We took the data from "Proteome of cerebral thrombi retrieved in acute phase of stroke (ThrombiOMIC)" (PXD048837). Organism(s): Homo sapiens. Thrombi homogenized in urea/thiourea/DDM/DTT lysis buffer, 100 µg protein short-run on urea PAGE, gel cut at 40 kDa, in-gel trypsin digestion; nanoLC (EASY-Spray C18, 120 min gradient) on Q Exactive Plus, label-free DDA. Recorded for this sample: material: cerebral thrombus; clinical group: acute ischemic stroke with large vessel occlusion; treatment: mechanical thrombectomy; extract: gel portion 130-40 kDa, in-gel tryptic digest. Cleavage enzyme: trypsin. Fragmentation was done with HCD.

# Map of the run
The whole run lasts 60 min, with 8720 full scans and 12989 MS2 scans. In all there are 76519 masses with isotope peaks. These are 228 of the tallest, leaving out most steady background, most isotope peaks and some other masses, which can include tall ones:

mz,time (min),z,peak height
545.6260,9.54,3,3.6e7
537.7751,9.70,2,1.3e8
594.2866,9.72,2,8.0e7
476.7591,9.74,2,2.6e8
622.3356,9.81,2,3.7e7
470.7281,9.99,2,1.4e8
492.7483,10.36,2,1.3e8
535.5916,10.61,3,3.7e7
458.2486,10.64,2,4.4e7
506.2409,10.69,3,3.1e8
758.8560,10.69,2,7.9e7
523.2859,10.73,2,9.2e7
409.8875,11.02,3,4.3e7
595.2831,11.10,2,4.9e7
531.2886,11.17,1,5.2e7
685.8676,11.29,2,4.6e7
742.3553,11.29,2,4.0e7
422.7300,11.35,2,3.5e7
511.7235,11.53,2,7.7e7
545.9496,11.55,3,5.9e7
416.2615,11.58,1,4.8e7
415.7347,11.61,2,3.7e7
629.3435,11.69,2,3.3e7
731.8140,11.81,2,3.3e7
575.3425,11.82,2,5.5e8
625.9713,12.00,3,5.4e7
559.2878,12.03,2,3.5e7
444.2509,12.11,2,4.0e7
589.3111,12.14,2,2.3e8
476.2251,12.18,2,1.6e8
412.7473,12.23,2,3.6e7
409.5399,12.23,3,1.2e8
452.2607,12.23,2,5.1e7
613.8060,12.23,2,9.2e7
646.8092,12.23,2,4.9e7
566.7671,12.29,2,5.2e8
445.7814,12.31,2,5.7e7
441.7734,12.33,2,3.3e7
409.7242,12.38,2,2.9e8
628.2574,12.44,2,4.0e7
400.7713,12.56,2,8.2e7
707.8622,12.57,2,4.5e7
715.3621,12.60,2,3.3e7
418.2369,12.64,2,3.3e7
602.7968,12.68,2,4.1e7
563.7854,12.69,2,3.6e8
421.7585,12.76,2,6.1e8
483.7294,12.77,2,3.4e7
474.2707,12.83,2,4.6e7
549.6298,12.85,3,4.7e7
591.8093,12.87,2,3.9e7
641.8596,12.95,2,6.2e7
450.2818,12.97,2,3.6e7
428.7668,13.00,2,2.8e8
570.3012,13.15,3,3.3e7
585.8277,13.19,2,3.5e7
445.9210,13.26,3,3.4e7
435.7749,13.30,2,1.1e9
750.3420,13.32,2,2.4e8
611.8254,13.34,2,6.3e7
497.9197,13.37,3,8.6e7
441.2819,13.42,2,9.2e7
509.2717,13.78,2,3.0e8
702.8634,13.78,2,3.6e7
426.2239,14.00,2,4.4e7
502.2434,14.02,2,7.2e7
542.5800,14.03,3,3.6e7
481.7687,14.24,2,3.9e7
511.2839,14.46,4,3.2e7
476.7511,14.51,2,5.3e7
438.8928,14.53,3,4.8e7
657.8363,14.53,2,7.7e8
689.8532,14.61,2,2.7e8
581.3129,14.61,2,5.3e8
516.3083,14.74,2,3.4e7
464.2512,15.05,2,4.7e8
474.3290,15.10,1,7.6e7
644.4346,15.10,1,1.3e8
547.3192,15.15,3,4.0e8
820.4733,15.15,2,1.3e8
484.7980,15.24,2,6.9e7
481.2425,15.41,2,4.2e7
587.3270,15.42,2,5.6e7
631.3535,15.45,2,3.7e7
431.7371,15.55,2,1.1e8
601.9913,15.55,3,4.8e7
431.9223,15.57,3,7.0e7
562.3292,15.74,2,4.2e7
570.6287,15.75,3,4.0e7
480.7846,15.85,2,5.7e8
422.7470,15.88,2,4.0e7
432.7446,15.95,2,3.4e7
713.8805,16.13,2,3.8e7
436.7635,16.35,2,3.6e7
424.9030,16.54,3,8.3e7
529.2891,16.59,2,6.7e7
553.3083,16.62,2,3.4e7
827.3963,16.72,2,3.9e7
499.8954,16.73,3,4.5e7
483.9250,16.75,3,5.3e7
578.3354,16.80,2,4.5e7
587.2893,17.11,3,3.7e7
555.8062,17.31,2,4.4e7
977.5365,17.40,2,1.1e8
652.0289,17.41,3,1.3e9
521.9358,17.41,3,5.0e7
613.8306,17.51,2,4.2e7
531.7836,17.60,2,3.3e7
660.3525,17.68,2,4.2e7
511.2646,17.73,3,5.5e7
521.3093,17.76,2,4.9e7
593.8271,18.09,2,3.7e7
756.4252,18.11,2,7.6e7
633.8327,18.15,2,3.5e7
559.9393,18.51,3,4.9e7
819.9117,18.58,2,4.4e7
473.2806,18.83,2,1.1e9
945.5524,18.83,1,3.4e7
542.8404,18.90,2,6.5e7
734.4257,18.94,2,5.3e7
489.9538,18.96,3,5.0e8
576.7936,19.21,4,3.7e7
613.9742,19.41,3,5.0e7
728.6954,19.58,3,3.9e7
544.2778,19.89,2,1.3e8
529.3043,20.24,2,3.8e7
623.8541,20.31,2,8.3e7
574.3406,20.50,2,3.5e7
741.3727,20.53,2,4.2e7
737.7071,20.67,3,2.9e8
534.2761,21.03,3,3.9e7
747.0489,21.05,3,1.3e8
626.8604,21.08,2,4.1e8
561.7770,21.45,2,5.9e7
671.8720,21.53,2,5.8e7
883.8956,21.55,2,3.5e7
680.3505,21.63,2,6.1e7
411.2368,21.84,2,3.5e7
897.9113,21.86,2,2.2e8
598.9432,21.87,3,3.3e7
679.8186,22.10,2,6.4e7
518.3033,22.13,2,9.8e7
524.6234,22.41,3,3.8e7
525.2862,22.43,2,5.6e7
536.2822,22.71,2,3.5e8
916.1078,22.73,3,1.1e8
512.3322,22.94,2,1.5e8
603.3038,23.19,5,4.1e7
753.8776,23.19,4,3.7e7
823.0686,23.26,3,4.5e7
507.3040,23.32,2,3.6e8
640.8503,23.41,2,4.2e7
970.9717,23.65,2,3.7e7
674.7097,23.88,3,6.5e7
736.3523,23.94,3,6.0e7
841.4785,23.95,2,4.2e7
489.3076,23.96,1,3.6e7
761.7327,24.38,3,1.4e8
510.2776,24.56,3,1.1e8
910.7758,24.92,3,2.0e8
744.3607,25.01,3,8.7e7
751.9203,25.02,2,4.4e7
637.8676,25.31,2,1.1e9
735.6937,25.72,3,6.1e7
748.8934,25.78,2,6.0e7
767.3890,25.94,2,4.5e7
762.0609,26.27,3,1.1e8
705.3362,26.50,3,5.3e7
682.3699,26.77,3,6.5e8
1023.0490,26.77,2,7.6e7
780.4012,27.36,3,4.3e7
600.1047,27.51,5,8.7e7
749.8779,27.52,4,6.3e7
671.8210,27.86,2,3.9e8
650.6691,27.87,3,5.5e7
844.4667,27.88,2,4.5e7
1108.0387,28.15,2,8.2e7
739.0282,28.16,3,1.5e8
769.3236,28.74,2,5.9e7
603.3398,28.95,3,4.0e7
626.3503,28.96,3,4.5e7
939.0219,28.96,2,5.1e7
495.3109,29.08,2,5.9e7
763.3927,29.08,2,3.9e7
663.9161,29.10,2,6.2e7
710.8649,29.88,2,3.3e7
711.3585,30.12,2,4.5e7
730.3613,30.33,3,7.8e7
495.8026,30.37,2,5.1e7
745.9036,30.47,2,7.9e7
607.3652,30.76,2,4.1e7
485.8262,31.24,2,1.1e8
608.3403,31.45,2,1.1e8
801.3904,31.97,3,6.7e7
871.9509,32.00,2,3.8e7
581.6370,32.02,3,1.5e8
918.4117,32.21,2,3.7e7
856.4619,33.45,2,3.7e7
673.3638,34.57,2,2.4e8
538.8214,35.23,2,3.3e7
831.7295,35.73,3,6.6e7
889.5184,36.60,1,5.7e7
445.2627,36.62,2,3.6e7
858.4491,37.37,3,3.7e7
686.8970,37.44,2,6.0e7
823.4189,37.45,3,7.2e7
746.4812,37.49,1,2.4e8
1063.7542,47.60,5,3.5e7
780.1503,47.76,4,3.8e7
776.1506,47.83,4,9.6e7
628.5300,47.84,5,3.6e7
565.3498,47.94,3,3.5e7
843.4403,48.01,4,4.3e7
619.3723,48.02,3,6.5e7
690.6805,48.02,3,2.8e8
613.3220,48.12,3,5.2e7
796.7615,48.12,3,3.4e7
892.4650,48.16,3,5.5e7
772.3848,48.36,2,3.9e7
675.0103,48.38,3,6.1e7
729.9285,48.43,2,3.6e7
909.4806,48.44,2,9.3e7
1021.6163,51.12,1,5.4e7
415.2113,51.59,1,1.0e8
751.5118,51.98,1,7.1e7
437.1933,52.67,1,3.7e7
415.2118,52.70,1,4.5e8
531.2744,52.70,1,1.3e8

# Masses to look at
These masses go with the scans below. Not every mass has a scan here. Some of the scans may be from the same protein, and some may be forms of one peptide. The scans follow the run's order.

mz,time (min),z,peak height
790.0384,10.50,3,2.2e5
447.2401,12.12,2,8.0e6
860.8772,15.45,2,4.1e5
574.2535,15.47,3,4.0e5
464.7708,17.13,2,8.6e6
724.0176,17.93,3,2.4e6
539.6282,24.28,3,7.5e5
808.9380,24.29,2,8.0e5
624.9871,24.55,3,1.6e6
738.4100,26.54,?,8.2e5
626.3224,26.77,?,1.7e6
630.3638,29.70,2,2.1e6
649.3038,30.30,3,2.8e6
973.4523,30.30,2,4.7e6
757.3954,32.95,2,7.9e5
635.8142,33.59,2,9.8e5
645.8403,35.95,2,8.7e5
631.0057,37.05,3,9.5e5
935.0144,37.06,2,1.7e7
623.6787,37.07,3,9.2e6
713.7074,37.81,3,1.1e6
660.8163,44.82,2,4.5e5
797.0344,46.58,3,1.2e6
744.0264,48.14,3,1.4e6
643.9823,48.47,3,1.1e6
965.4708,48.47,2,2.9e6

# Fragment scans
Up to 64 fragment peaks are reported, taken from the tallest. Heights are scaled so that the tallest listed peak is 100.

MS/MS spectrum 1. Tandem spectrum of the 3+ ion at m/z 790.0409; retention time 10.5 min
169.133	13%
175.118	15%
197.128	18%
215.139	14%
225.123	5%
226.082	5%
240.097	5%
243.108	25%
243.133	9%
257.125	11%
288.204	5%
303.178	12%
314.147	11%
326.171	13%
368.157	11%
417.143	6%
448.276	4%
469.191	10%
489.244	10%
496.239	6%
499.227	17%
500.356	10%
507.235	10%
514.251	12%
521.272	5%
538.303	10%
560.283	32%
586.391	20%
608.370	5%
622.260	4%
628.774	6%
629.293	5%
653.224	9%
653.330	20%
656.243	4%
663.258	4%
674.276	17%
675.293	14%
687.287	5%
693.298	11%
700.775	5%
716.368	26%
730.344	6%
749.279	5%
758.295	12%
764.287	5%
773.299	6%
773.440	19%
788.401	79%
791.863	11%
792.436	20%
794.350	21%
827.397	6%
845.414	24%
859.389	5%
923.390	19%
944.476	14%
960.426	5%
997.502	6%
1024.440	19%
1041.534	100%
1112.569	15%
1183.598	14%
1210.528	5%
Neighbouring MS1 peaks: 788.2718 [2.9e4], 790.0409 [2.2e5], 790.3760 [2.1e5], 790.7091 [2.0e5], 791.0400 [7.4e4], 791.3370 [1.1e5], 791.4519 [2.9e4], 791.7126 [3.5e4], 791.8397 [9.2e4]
Ions assigned: 175.118 [y1] | 303.178 [y2] | 489.244 [y4] | 560.283 [y5] | 716.368 [y7] | 845.414 [y8] | 944.476 [y9] | 1041.534 [y10] | 521.272 [y10²⁺] | 1112.569 [y11] | 1183.598 [y12] | 243.108 [b2] | 314.147 [b3] | 499.227 [b5] | 827.397 [y8-H2O] | 226.082 [b2-NH3] | 656.243 [b6-NH3] | 257.125 [ANA internal] | 326.171 [PVE internal]
Suggested sequence: NQANAC(+71.04)QQQQAAPVEGVAGEQR [confident, 99%]
Source protein: Spectrin alpha chain, erythrocytic 1 (SPTA1, P02549)

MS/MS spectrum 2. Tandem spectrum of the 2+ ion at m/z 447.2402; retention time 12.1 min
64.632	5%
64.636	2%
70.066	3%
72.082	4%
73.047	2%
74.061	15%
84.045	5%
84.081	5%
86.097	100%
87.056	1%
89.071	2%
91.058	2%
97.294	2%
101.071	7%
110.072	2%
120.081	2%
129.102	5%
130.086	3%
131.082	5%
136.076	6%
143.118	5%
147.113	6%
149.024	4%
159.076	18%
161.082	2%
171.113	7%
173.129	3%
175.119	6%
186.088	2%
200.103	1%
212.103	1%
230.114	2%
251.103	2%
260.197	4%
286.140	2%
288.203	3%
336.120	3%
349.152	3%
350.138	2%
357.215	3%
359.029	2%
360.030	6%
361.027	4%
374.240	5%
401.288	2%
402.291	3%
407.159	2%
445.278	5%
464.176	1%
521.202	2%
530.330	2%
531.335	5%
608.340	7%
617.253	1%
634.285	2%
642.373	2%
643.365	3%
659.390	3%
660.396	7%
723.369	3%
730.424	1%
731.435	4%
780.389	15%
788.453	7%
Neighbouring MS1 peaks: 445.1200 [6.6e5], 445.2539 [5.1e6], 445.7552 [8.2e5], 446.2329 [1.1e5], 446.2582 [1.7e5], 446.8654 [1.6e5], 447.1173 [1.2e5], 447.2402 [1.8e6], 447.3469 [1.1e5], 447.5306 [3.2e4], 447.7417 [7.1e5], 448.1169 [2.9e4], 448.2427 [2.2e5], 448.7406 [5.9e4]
Ions assigned: 147.113 [y1] | 260.197 [y2] | 374.240 [y3] | 445.278 [y4] | 608.340 [y5] | 723.369 [y6] | 780.389 [y7] | 171.113 [b2] | 286.140 [b3] | 634.285 [b6] | 129.102 [y1-H2O] | 130.086 [y1-NH3] | 357.215 [y3-NH3] | 617.253 [b6-NH3] | 143.118 [a2] | 186.088 [AN internal] | 336.120 [GDY internal] | 349.152 [YAN internal] | 350.138 [DYA internal] | 407.159 [GDYA internal] | 464.176 [DYAN internal] | 84.081 [immonium K-NH3] | 86.097 [immonium L/I] | 87.056 [immonium N] | 136.076 [immonium Y]
Suggested sequence: LGDYANLK [confident, 99%]
Source protein: Spectrin alpha chain, erythrocytic 1 (SPTA1, P02549)

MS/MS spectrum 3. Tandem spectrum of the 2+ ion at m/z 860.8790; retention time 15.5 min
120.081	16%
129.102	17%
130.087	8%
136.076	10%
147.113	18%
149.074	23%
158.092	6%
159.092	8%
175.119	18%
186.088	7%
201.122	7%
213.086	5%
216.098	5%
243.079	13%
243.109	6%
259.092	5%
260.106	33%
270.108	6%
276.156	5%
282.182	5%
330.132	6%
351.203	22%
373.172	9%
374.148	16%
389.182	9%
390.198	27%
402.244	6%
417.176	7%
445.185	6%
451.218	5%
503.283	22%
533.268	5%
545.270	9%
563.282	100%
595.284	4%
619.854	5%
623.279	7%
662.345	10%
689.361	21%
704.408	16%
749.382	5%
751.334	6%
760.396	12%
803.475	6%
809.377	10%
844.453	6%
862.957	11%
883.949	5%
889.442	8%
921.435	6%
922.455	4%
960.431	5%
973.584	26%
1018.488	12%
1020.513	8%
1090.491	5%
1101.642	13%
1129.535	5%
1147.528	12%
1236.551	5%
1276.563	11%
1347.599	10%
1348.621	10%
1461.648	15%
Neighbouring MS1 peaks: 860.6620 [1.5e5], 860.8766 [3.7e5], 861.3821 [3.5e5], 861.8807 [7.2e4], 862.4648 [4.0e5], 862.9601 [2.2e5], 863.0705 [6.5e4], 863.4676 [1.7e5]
Ions assigned: 147.113 [y1] | 276.156 [y2] | 390.198 [y3] | 503.283 [y4] | 689.361 [y5] | 760.396 [y6] | 889.442 [y7] | 1018.488 [y8] | 1147.528 [y9] | 1276.563 [y10] | 1347.599 [y11] | 1461.648 [y12] | 260.106 [b2] | 374.148 [b3] | 445.185 [b4] | 129.102 [y1-H2O] | 130.087 [y1-NH3] | 373.172 [y3-NH3] | 243.079 [b2-NH3] | 330.132 [AEE internal] | 159.092 [immonium W]
Suggested sequence: MQNAEEEEAWINEK [confident, 99%]
Source protein: Spectrin alpha chain, erythrocytic 1 (SPTA1, P02549)

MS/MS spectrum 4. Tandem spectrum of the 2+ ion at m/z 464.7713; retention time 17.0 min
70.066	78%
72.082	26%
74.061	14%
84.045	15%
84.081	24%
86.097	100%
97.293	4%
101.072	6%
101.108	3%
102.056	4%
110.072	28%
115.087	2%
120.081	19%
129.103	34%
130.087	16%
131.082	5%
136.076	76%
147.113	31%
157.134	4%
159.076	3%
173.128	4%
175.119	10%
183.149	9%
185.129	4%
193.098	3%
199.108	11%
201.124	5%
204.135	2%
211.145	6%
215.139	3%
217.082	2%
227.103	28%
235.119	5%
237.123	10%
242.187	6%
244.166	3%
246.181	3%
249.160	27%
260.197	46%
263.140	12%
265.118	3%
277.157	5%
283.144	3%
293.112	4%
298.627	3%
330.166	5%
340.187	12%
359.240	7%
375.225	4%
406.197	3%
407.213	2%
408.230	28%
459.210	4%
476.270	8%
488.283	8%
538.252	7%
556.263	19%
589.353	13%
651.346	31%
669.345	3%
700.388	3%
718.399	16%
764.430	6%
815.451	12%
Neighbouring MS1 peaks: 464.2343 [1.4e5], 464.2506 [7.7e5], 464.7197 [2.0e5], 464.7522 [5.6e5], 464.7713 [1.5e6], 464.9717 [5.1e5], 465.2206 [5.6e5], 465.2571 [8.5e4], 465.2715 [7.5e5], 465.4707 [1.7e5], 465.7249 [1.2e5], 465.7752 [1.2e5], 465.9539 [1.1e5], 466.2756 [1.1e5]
Ions assigned: 147.113 [y1] | 260.197 [y2] | 375.225 [y3] | 476.270 [y4] | 589.353 [y5] | 718.399 [y6] | 815.451 [y7] | 408.230 [y7²⁺] | 211.145 [b2] | 340.187 [b3] | 669.345 [b6] | 129.103 [y1-H2O] | 130.087 [y1-NH3] | 242.187 [y2-H2O] | 700.388 [y6-H2O] | 183.149 [a2] | 199.108 [PE-CO internal] | 215.139 [IT internal] | 217.082 [TD internal] | 227.103 [PE internal] | 330.166 [ITD internal] | 459.210 [EITD internal] | 556.263 [PEITD internal] | 70.066 [immonium P] | 74.061 [immonium T] | 84.045 [immonium E-H2O] | 84.081 [immonium K-NH3] | 86.097 [immonium L/I] | 101.108 [immonium K] | 102.056 [immonium E]
Suggested sequence: LPEITDLK [confident, 99%]
Source protein: Spectrin alpha chain, erythrocytic 1 (SPTA1, P02549)

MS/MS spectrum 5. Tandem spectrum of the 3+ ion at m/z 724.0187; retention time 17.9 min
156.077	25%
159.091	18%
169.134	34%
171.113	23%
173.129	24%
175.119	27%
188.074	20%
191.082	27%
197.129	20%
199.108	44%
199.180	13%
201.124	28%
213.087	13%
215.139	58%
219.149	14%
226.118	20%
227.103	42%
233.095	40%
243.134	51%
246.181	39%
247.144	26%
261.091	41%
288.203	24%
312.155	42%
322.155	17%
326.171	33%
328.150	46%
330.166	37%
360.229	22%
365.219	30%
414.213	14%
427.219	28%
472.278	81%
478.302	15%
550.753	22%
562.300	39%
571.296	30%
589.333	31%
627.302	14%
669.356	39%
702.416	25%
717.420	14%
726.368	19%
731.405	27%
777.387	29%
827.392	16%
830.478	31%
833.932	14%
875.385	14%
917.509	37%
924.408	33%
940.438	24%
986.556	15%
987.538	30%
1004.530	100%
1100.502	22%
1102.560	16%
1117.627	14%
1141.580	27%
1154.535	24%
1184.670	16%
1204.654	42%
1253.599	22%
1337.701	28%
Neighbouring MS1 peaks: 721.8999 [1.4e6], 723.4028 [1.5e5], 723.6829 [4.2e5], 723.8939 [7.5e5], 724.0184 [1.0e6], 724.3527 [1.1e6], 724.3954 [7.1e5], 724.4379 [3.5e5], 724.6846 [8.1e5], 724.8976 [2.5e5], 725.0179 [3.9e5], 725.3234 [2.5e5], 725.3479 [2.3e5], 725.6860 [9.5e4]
Ions assigned: 175.119 [y1] | 288.203 [y2] | 731.405 [y6] | 830.478 [y7] | 1004.530 [y8] | 1141.580 [y9] | 571.296 [y9²⁺] | 1337.701 [y11] | 669.356 [y11²⁺] | 777.387 [y13²⁺] | 833.932 [y14²⁺] | 261.091 [b2] | 233.095 [a2] | 326.171 [EPV internal] | 427.219 [LSEP internal]
Suggested sequence: MEENLSEPVHC(+71.04)VSLNEIR [probable, 90%]
Source protein: Spectrin alpha chain, erythrocytic 1 (SPTA1, P02549)
Apparently also in the isolation window: IESLSSQLSNLQK/2 at m/z 723.89, with 243.134 [b2] | 330.166 [b3] | 589.333 [y5] | 702.416 [y6] | 917.509 [y8] | 1117.627 [y10] | 1204.654 [y11]

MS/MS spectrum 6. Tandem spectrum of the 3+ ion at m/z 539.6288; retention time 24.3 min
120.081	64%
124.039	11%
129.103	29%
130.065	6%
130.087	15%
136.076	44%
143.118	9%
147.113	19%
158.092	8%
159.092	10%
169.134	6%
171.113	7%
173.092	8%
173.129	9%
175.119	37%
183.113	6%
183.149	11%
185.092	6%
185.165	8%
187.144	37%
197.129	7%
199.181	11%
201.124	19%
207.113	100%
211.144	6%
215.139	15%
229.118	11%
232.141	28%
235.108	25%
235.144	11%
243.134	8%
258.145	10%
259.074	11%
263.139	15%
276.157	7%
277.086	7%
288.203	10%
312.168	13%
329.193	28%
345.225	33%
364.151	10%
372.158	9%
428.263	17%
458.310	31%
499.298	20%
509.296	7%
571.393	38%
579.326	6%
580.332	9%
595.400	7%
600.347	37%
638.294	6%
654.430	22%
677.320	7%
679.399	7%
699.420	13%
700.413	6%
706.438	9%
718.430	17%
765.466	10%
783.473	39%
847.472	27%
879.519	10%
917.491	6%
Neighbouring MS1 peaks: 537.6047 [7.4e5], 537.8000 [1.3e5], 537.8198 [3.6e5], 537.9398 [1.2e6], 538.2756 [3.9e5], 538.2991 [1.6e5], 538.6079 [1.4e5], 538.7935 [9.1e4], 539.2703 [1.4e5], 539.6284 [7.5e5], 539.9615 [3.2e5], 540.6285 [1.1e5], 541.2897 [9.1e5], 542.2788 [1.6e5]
Ions assigned: 175.119 [y1] | 232.141 [y2] | 329.193 [y3] | 428.263 [y4] | 499.298 [y5] | 600.347 [y6] | 699.420 [y7] | 917.491 [y9] | 215.139 [b2] | 158.092 [y1-NH3] | 312.168 [y3-NH3] | 197.129 [b2-H2O] | 187.144 [a2] | 258.145 [LSG internal]
Suggested sequence: TLSGLEVSMVTAVPGR [confident, 99%]
Source protein: Glutathione reductase, mitochondrial (GSR, P00390)

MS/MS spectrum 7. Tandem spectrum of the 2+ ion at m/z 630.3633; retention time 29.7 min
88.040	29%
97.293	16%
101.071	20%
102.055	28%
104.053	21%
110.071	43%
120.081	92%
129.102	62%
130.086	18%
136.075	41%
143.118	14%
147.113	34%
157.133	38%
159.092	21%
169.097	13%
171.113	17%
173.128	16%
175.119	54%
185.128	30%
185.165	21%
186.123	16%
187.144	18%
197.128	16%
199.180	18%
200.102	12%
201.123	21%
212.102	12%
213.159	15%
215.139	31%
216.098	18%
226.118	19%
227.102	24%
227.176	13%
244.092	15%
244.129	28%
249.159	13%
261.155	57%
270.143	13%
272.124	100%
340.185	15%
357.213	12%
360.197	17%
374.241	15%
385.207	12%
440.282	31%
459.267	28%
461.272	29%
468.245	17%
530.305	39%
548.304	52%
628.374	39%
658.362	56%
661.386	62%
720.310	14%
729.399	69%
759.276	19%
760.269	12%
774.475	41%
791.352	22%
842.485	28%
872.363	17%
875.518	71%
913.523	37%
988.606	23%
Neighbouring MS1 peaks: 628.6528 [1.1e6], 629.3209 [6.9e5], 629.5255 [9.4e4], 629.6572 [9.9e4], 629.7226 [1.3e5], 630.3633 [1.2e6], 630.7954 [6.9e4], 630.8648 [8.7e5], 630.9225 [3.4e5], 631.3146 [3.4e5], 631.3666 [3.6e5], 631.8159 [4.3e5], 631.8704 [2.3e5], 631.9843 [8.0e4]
Ions assigned: 147.113 [y1] | 261.155 [y2] | 374.241 [y3] | 461.272 [y4] | 548.304 [y5] | 661.386 [y6] | 774.475 [y7] | 875.518 [y8] | 988.606 [y9] | 272.124 [b3] | 385.207 [b4] | 129.102 [y1-H2O] | 130.086 [y1-NH3] | 357.213 [y3-NH3] | 468.245 [b5-H2O] | 244.129 [a3] | 88.040 [immonium D]
Suggested sequence: GDVLTLLSSINK [confident, 99%]
Source protein: Spectrin alpha chain, erythrocytic 1 (SPTA1, P02549)

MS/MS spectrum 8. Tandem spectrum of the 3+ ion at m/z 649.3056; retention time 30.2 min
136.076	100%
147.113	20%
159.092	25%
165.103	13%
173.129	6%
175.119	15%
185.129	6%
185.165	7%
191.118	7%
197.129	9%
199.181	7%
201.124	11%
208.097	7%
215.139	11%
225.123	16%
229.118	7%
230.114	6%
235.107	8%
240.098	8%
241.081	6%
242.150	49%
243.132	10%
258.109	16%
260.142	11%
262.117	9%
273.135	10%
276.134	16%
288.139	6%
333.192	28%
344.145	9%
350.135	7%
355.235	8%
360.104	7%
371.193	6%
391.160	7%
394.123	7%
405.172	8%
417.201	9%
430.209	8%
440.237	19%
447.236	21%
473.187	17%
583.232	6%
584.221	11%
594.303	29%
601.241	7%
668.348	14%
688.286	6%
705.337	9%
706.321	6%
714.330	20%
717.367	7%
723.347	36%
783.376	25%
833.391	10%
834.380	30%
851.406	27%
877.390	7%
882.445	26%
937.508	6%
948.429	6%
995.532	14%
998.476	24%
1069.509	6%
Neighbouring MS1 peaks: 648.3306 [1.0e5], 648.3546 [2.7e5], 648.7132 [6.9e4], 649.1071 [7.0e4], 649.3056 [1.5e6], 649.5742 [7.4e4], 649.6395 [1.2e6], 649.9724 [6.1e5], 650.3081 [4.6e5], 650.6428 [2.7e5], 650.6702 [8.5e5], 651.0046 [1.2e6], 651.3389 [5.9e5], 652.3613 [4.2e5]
Ions assigned: 147.113 [y1] | 333.192 [y2] | 447.236 [y3] | 594.303 [y4] | 723.347 [y5] | 851.406 [y6] | 998.476 [y7] | 1069.509 [y8] | 242.150 [b2] | 355.235 [b3] | 714.330 [b6] | 877.390 [b7] | 948.429 [b8] | 430.209 [y3-NH3] | 705.337 [y5-H2O] | 706.321 [y5-NH3] | 833.391 [y6-H2O] | 834.380 [y6-NH3] | 417.201 [y6-H2O²⁺] | 225.123 [b2-NH3] | 215.139 [LE-CO internal] | 230.114 [QE-CO internal] | 235.107 [YA internal] | 240.098 [QE-H2O internal] | 243.132 [LE internal] | 258.109 [QE internal] | 262.117 [FN internal] | 276.134 [FQ internal] | 350.135 [DYA internal] | 360.104 [EDD internal] | 371.193 [QLE internal] | 391.160 [EFN internal] | 394.123 [DDY internal] | 473.187 [LEDD internal] | 136.076 [immonium Y] | 159.092 [immonium W]
Suggested sequence: LQLEDDYAFQEFNWK [confident, 99%]
Source protein: Spectrin alpha chain, erythrocytic 1 (SPTA1, P02549)

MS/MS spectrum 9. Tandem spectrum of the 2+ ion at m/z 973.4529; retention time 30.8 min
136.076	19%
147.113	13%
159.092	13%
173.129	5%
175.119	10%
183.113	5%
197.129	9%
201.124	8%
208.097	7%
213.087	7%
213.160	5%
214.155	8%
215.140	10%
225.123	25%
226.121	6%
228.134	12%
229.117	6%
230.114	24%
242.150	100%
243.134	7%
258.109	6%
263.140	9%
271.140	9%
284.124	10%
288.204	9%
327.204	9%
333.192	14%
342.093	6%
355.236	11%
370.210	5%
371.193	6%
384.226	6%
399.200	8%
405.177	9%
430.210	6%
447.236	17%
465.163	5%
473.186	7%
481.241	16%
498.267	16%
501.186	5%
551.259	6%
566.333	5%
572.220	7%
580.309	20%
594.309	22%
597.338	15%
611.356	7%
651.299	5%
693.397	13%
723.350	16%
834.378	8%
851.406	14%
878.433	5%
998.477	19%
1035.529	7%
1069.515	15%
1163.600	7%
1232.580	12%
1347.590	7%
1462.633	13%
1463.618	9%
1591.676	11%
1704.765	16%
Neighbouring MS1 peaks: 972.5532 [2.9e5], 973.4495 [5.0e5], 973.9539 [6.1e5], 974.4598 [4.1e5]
Same neutral mass as scan 8, at another charge. The peaks in common include scan 8's y1, y2, y3, y4, y5, y6, y7 and y8.
Ions assigned: 147.113 [y1] | 333.192 [y2] | 447.236 [y3] | 594.309 [y4] | 723.350 [y5] | 851.406 [y6] | 998.477 [y7] | 1069.515 [y8] | 1232.580 [y9] | 1347.590 [y10] | 1462.633 [y11] | 1591.676 [y12] | 1704.765 [y13] | 242.150 [b2] | 355.236 [b3] | 430.210 [y3-NH3] | 834.378 [y6-NH3] | 225.123 [b2-NH3] | 214.155 [a2] | 215.140 [LE-CO internal] | 230.114 [QE-CO internal] | 243.134 [LE internal] | 258.109 [QE internal] | 371.193 [QLE internal] | 405.177 [FQE internal] | 465.163 [DDYA internal] | 473.186 [LEDD internal] | 136.076 [immonium Y] | 159.092 [immonium W]
Suggested sequence: LQLEDDYAFQEFNWK [confident, 99%]
Source protein: Spectrin alpha chain, erythrocytic 1 (SPTA1, P02549)

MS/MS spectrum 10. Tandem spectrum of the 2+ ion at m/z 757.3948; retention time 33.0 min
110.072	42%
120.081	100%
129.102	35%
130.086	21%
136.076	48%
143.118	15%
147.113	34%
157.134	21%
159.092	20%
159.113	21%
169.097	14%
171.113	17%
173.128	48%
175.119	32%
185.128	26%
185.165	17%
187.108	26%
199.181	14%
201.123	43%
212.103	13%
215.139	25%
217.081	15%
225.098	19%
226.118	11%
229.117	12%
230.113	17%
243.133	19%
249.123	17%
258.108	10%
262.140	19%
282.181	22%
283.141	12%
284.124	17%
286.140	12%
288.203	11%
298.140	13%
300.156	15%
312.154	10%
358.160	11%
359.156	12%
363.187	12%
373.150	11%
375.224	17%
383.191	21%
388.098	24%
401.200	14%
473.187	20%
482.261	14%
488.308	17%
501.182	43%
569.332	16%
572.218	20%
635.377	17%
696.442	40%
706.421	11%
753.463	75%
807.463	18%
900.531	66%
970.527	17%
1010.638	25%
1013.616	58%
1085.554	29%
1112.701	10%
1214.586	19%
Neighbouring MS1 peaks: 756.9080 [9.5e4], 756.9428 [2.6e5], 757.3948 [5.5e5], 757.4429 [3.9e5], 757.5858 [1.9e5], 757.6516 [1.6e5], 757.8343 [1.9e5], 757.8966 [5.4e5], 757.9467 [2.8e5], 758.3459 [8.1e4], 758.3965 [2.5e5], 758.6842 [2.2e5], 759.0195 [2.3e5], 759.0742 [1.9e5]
Ions assigned: 147.113 [y1] | 262.140 [y2] | 375.224 [y3] | 488.308 [y4] | 635.377 [y5] | 706.421 [y6] | 807.463 [y7] | 970.527 [y8] | 1085.554 [y9] | 1214.586 [y10] | 187.108 [b2] | 129.102 [y1-H2O] | 130.086 [y1-NH3] | 169.097 [b2-H2O] | 282.181 [b3-H2O] | 159.113 [a2] | 358.160 [LED internal] | 120.081 [immonium F] | 136.076 [immonium Y]
Suggested sequence: VSLEDYTAFLIDK [confident, 99%]
Source protein: Spectrin alpha chain, erythrocytic 1 (SPTA1, P02549)

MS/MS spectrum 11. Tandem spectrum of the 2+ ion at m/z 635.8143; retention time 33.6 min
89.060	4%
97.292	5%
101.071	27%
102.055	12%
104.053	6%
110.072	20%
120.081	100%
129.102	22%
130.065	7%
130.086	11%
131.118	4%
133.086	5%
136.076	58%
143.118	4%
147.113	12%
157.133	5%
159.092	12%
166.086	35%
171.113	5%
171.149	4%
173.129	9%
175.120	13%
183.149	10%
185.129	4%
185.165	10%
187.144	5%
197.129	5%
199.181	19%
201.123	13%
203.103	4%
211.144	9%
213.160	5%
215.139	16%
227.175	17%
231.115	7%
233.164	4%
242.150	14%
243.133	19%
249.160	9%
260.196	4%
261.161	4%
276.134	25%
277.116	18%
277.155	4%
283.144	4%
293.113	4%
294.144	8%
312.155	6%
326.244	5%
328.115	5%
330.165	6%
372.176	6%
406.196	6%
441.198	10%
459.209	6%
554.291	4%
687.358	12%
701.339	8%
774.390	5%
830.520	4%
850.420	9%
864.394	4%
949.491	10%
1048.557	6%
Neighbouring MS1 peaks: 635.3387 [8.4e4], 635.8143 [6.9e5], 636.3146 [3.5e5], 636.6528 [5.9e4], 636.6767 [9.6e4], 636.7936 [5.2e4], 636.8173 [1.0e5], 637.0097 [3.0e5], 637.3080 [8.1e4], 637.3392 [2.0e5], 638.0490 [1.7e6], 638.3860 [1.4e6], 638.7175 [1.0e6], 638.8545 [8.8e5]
Ions assigned: 166.086 [y1] | 294.144 [y2] | 243.133 [b2] | 372.176 [b3] | 459.209 [b4] | 701.339 [b6] | 864.394 [b7] | 276.134 [y2-H2O] | 277.116 [y2-NH3] | 441.198 [b4-H2O] | 215.139 [a2] | 312.155 [ESL-H2O internal] | 330.165 [ESL internal] | 406.196 [LEY internal] | 101.071 [immonium Q] | 102.055 [immonium E] | 120.081 [immonium F] | 136.076 [immonium Y]
Suggested sequence: LEESLEYLQF [confident, 99%]
Source protein: Spectrin alpha chain, erythrocytic 1 (SPTA1, P02549)

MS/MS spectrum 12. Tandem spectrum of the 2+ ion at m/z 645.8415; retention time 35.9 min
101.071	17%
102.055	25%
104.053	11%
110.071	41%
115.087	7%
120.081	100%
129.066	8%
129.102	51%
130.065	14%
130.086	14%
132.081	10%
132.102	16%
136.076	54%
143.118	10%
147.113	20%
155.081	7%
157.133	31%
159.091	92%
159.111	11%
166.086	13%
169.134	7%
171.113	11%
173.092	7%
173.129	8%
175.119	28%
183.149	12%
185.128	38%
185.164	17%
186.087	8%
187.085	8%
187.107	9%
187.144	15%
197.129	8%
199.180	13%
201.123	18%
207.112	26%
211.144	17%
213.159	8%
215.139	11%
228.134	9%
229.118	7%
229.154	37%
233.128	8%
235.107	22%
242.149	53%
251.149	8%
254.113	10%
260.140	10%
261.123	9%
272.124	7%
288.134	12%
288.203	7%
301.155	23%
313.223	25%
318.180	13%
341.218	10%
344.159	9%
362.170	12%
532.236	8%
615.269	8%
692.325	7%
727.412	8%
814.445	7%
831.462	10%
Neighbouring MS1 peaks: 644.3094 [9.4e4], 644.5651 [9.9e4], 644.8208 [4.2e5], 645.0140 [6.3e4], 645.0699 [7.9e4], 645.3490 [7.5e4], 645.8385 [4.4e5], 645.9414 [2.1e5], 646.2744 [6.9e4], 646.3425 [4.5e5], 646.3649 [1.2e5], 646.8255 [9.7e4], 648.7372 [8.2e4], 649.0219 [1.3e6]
Ions assigned: 132.102 [y1] | 318.180 [y2] | 185.128 [b2] | 242.149 [b3] | 341.218 [b4] | 157.133 [a2] | 313.223 [a4] | 254.113 [PSS-H2O internal] | 272.124 [PSS internal] | 344.159 [PYT-H2O internal] | 362.170 [PYT internal] | 532.236 [PSSPY internal] | 136.076 [immonium Y] | 159.091 [immonium W]
Suggested sequence: ALGVPSSPYTWL [possible, 60%]
Source protein: Spectrin alpha chain, erythrocytic 1 (SPTA1, P02549), if the peptide is right

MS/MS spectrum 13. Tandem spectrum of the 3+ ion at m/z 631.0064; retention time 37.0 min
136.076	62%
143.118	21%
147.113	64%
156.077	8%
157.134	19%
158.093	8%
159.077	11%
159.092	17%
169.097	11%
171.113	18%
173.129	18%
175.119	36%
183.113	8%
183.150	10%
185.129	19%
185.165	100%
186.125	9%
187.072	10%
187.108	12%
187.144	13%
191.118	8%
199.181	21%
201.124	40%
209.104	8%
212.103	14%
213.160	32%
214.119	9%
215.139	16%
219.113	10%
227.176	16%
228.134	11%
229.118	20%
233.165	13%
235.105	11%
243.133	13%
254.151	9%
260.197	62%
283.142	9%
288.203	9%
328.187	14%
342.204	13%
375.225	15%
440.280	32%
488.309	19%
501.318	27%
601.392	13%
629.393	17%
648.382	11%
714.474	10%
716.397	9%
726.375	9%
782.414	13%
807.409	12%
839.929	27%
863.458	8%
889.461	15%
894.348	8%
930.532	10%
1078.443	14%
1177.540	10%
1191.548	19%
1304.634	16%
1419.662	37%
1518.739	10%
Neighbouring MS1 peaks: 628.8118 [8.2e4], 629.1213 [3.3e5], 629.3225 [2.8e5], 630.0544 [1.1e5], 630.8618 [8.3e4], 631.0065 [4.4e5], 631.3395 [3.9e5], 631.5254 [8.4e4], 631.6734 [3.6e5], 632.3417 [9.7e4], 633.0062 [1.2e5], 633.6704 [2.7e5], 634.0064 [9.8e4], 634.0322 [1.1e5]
Ions assigned: 147.113 [y1] | 260.197 [y2] | 375.225 [y3] | 488.309 [y4] | 601.392 [y5] | 714.474 [y6] | 782.414 [y14²⁺] | 839.929 [y15²⁺] | 889.461 [y16²⁺] | 213.160 [b2] | 328.187 [b3] | 1177.540 [b11] | 185.165 [a2] | 342.204 [ILD internal]
Suggested sequence: IVDLGDNLEDALILDIK with a sodium ion in place of a proton (+21.982 Da) (unlocalised) [probable, 90%]
Source protein: Spectrin alpha chain, erythrocytic 1 (SPTA1, P02549)

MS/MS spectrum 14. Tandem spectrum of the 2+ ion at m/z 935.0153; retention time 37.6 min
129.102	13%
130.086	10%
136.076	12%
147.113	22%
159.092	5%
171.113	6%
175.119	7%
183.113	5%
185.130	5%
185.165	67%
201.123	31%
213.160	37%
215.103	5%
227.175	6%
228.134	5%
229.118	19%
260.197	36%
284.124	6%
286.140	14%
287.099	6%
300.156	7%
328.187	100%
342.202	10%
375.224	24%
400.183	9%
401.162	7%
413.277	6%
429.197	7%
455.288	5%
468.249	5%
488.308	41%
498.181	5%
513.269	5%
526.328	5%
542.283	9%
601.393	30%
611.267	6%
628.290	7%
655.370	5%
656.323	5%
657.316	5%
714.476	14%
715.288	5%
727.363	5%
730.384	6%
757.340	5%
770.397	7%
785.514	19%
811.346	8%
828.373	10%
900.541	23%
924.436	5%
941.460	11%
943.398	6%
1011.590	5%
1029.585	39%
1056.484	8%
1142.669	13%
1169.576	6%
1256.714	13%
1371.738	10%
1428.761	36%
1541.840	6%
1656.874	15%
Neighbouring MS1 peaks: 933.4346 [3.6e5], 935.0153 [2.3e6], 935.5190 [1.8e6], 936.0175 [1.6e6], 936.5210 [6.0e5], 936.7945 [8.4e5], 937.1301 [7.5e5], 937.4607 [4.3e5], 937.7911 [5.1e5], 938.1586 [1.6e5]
Against scan 13, this peptide measures about 21.98 Da lighter. The peaks in common include that scan's b2, b3, y1, y2, y3, y4, y5 and y6.
Ions assigned: 147.113 [y1] | 260.197 [y2] | 375.224 [y3] | 488.308 [y4] | 601.393 [y5] | 714.476 [y6] | 785.514 [y7] | 900.541 [y8] | 1029.585 [y9] | 1142.669 [y10] | 1256.714 [y11] | 1371.738 [y12] | 1428.761 [y13] | 1541.840 [y14] | 1656.874 [y15] | 213.160 [b2] | 328.187 [b3] | 727.363 [b7] | 129.102 [y1-H2O] | 130.086 [y1-NH3] | 185.165 [a2] | 171.113 [LG internal] | 185.130 [AL internal] | 201.123 [DL-CO internal] | 215.103 [VD internal] | 227.175 [LI internal] | 228.134 [NL internal] | 229.118 [DL internal] | 286.140 [DLG internal] | 287.099 [GDN internal] | 300.156 [DAL internal] | 342.202 [ILD internal] | 400.183 [LGDN internal] | 429.197 [LEDA internal] | 455.288 [LILD internal]
Suggested sequence: IVDLGDNLEDALILDIK [confident, 99%]
Source protein: Spectrin alpha chain, erythrocytic 1 (SPTA1, P02549)

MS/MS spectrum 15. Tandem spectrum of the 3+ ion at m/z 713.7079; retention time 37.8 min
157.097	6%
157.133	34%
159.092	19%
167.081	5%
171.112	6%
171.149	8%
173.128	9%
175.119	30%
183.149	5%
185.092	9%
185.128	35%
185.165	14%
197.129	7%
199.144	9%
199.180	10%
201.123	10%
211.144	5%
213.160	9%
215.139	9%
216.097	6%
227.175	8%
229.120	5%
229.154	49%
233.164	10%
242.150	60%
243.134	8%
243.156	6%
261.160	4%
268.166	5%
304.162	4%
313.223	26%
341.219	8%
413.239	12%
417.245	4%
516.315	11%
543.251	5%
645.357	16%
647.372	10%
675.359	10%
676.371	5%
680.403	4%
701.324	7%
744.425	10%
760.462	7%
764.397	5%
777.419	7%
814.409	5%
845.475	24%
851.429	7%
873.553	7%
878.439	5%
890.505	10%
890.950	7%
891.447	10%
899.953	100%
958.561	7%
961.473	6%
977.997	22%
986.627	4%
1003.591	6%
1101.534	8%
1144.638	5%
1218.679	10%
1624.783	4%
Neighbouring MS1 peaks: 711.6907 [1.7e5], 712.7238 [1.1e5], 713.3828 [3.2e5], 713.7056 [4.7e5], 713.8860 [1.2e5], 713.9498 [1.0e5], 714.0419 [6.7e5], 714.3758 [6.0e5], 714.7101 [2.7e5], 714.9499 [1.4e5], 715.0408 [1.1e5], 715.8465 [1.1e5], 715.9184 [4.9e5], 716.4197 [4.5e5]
Ions assigned: -
Suggested sequence: unidentified

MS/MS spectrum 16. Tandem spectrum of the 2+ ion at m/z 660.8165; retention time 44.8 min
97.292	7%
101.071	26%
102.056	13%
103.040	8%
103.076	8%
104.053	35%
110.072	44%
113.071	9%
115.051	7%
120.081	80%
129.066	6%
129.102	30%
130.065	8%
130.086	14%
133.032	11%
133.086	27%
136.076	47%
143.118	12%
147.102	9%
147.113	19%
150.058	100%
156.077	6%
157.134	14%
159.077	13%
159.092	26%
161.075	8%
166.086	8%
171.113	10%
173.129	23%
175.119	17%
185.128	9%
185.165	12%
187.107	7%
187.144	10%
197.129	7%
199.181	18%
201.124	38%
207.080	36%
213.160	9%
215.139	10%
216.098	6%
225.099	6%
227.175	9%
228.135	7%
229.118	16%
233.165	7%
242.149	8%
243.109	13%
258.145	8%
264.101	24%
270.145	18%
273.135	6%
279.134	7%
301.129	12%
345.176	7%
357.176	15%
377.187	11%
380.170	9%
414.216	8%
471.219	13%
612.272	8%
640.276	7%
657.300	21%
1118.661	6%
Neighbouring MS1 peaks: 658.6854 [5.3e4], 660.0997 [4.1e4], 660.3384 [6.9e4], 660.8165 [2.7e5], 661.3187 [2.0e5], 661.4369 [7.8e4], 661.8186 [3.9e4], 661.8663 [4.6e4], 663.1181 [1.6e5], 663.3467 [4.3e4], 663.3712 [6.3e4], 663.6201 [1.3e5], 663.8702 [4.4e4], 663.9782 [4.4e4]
Ions assigned: 150.058 [y1] | 207.080 [y2] | 264.101 [y3] | 377.187 [y4] | 229.118 [b2] | 357.176 [b3] | 471.219 [b4] | 657.300 [b5] | 640.276 [b5-NH3] | 201.124 [a2] | 228.135 [IGG internal] | 258.145 [SIG internal] | 345.176 [SSIG internal] | 414.216 [NWI internal] | 101.071 [immonium Q] | 104.053 [immonium M] | 159.092 [immonium W]
Suggested sequence: DLQNWISSIGGM [confident, 99%]
Source protein: Spectrin alpha chain, erythrocytic 1 (SPTA1, P02549)

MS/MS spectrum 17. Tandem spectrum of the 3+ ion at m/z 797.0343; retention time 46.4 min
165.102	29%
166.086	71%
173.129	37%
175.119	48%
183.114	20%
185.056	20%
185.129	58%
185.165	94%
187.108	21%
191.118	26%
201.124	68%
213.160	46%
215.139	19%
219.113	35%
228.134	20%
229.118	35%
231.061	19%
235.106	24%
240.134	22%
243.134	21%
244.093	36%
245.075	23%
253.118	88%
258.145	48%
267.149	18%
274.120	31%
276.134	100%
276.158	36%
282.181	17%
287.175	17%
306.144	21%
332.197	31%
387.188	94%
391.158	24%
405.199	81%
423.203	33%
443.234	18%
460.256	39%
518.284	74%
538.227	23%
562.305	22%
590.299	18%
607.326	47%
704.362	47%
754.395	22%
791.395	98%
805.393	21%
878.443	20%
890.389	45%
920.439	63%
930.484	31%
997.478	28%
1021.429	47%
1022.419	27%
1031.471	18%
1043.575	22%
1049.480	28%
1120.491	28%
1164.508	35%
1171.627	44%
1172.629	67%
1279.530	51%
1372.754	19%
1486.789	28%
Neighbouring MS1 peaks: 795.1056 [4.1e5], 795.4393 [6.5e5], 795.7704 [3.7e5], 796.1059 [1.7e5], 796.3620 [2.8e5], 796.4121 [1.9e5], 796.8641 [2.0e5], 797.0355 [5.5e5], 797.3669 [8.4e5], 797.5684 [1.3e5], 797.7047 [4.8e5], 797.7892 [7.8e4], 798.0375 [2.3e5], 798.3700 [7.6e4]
Ions assigned: 276.158 [y2] | 405.199 [y3] | 518.284 [y4] | 704.362 [y5] | 791.395 [y6] | 920.439 [y7] | 1049.480 [y8] | 1164.508 [y9] | 1279.530 [y10] | 185.129 [b2] | 332.197 [b3] | 460.256 [b4] | 607.326 [b5] | 754.395 [b6] | 997.478 [b8] | 258.145 [y2-H2O] | 387.188 [y3-H2O] | 1031.471 [y8-H2O] | 443.234 [b4-NH3] | 590.299 [b5-NH3] | 423.203 [FQF internal] | 538.227 [FFQD internal]
Suggested sequence: ALFQFFQDLDDEESWIEEK [confident, 99%]
Source protein: Spectrin alpha chain, erythrocytic 1 (SPTA1, P02549)

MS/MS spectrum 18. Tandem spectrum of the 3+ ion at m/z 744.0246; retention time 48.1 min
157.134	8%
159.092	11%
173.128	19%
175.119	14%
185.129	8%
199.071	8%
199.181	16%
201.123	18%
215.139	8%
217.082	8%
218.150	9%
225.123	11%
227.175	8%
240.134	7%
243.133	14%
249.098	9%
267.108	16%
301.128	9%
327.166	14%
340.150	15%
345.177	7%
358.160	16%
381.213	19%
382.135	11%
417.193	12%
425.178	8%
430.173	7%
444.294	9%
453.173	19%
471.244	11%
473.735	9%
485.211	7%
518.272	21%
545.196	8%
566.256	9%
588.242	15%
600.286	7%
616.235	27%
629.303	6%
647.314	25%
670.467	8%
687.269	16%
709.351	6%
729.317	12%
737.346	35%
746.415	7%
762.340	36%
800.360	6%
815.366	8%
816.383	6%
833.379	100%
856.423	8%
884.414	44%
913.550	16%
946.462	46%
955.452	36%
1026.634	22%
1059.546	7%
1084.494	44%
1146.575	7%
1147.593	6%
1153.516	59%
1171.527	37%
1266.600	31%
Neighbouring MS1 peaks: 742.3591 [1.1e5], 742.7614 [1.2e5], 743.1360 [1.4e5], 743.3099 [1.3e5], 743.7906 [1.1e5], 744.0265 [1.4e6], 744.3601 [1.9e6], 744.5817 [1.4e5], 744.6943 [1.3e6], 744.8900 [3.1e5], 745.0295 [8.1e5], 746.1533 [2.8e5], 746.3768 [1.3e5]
Ions assigned: 218.150 [y2] | 381.213 [y3] | 518.272 [y4] | 647.314 [y5] | 762.340 [y6] | 833.379 [y7] | 417.193 [y7²⁺] | 946.462 [y8] | 473.735 [y8²⁺] | 1059.546 [y9] | 1146.575 [y10] | 243.133 [b2] | 358.160 [b3] | 471.244 [b4] | 600.286 [b5] | 737.346 [b6] | 884.414 [b7] | 955.452 [b8] | 1084.494 [b9] | 1171.527 [b10] | 201.123 [y2-NH3] | 629.303 [y5-H2O] | 815.366 [y7-H2O] | 225.123 [b2-H2O] | 340.150 [b3-H2O] | 1153.516 [b10-H2O] | 1266.600 [b11-H2O] | 215.139 [a2] | 709.351 [a6] | 856.423 [a7] | 157.134 [IA-CO internal] | 185.129 [IA internal] | 199.071 [TD-H2O internal] | 199.181 [LI-CO internal] | 217.082 [TD internal] | 227.175 [LI internal] | 249.098 [EH-H2O internal] | 267.108 [EH internal] | 301.128 [HY internal] | 382.135 [DEH internal] | 430.173 [EHY internal] | 453.173 [ADEH internal] | 485.211 [EHFA internal] | 545.196 [DEHY internal]
Suggested sequence: (+27.99)-ITDLEHFAESLIADEHYAK [likely, 80%]; IT(+27.99)DLEHFAESLIADEHYAK [unlikely, 10%]
Same sequence; the site is what is uncertain.
Source protein: Spectrin alpha chain, erythrocytic 1 (SPTA1, P02549)

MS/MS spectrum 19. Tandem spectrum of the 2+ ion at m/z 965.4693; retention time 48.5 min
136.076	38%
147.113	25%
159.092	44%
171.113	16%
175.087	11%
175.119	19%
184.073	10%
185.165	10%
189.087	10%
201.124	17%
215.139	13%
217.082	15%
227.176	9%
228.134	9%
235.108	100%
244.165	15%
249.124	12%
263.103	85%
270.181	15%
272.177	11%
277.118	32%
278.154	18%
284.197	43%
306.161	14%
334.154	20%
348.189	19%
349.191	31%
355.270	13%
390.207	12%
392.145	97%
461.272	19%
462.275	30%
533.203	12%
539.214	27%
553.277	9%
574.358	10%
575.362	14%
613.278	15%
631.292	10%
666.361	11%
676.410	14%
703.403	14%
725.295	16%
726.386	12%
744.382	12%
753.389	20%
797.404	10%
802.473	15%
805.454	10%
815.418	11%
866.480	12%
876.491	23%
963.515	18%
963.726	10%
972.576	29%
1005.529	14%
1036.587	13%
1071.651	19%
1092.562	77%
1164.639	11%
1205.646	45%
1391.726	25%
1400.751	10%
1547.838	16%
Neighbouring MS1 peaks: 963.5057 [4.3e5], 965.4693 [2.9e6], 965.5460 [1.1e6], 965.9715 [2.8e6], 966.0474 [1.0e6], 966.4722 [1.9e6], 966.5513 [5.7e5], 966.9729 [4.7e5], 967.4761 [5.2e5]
Ions assigned: 147.113 [y1] | 278.154 [y2] | 349.191 [y3] | 462.275 [y4] | 575.362 [y5] | 676.410 [y6] | 805.454 [y7] | 876.491 [y8] | 1005.529 [y9] | 1092.562 [y10] | 1205.646 [y11] | 1391.726 [y12] | 263.103 [b2] | 392.145 [b3] | 539.214 [b4] | 725.295 [b5] | 235.108 [a2] | 189.087 [SE-CO internal] | 201.124 [LS internal] | 215.139 [TL internal] | 217.082 [SE internal] | 227.176 [LL internal] | 249.124 [FE-CO internal] | 277.118 [FE internal] | 306.161 [FW-CO internal] | 334.154 [FW internal] | 159.092 [immonium W]
Suggested sequence: DFEFWLSEAETLLAMK [confident, 99%]
Source protein: Spectrin alpha chain, erythrocytic 1 (SPTA1, P02549)

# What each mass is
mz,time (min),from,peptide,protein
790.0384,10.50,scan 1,NQANAC(+71.04)QQQQAAPVEGVAGEQR,SPTA1
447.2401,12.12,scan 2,LGDYANLK,SPTA1
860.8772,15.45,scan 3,MQNAEEEEAWINEK,SPTA1
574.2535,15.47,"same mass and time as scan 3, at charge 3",MQNAEEEEAWINEK,SPTA1
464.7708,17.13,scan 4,LPEITDLK,SPTA1
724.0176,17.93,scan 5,MEENLSEPVHC(+71.04)VSLNEIR,SPTA1
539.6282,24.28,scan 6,TLSGLEVSMVTAVPGR,GSR
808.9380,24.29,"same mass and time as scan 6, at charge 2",TLSGLEVSMVTAVPGR,GSR
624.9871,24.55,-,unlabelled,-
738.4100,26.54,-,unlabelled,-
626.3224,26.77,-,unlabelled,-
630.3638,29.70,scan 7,GDVLTLLSSINK,SPTA1
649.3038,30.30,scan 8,LQLEDDYAFQEFNWK,SPTA1
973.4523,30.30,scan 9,LQLEDDYAFQEFNWK,SPTA1
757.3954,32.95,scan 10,VSLEDYTAFLIDK,SPTA1
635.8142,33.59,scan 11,LEESLEYLQF,SPTA1
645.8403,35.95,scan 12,ALGVPSSPYTWL (uncertain),"SPTA1, if the peptide is right"
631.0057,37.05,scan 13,IVDLGDNLEDALILDIK with a sodium ion in place of a proton (+21.982 Da); the site is not settled,SPTA1
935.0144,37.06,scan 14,IVDLGDNLEDALILDIK,SPTA1
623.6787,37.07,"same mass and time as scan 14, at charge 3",IVDLGDNLEDALILDIK,SPTA1
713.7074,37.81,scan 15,unlabelled,-
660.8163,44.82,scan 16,DLQNWISSIGGM,SPTA1
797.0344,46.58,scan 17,ALFQFFQDLDDEESWIEEK,SPTA1
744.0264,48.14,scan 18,(+27.99)-ITDLEHFAESLIADEHYAK (site uncertain),SPTA1
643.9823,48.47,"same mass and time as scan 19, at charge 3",DFEFWLSEAETLLAMK,SPTA1
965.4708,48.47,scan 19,DFEFWLSEAETLLAMK,SPTA1

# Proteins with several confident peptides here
- Scans 1, 2, 3, 4, 5, 7, 8, 9, 10, 11, 13, 14, 16, 17, 18 and 19: 14 peptides of Spectrin alpha chain, erythrocytic 1 (SPTA1, P02549). These scans cover residues 960-981, 1001-1012, 1300-1311, 1450-1468, 1496-1503, 1618-1633, 1714-1732, 1815-1838, 1922-1936, 1985-1992, 2062-2079, 2216-2232 and 2334-2346 of its 2419 residues. Scan 12 may belong here too.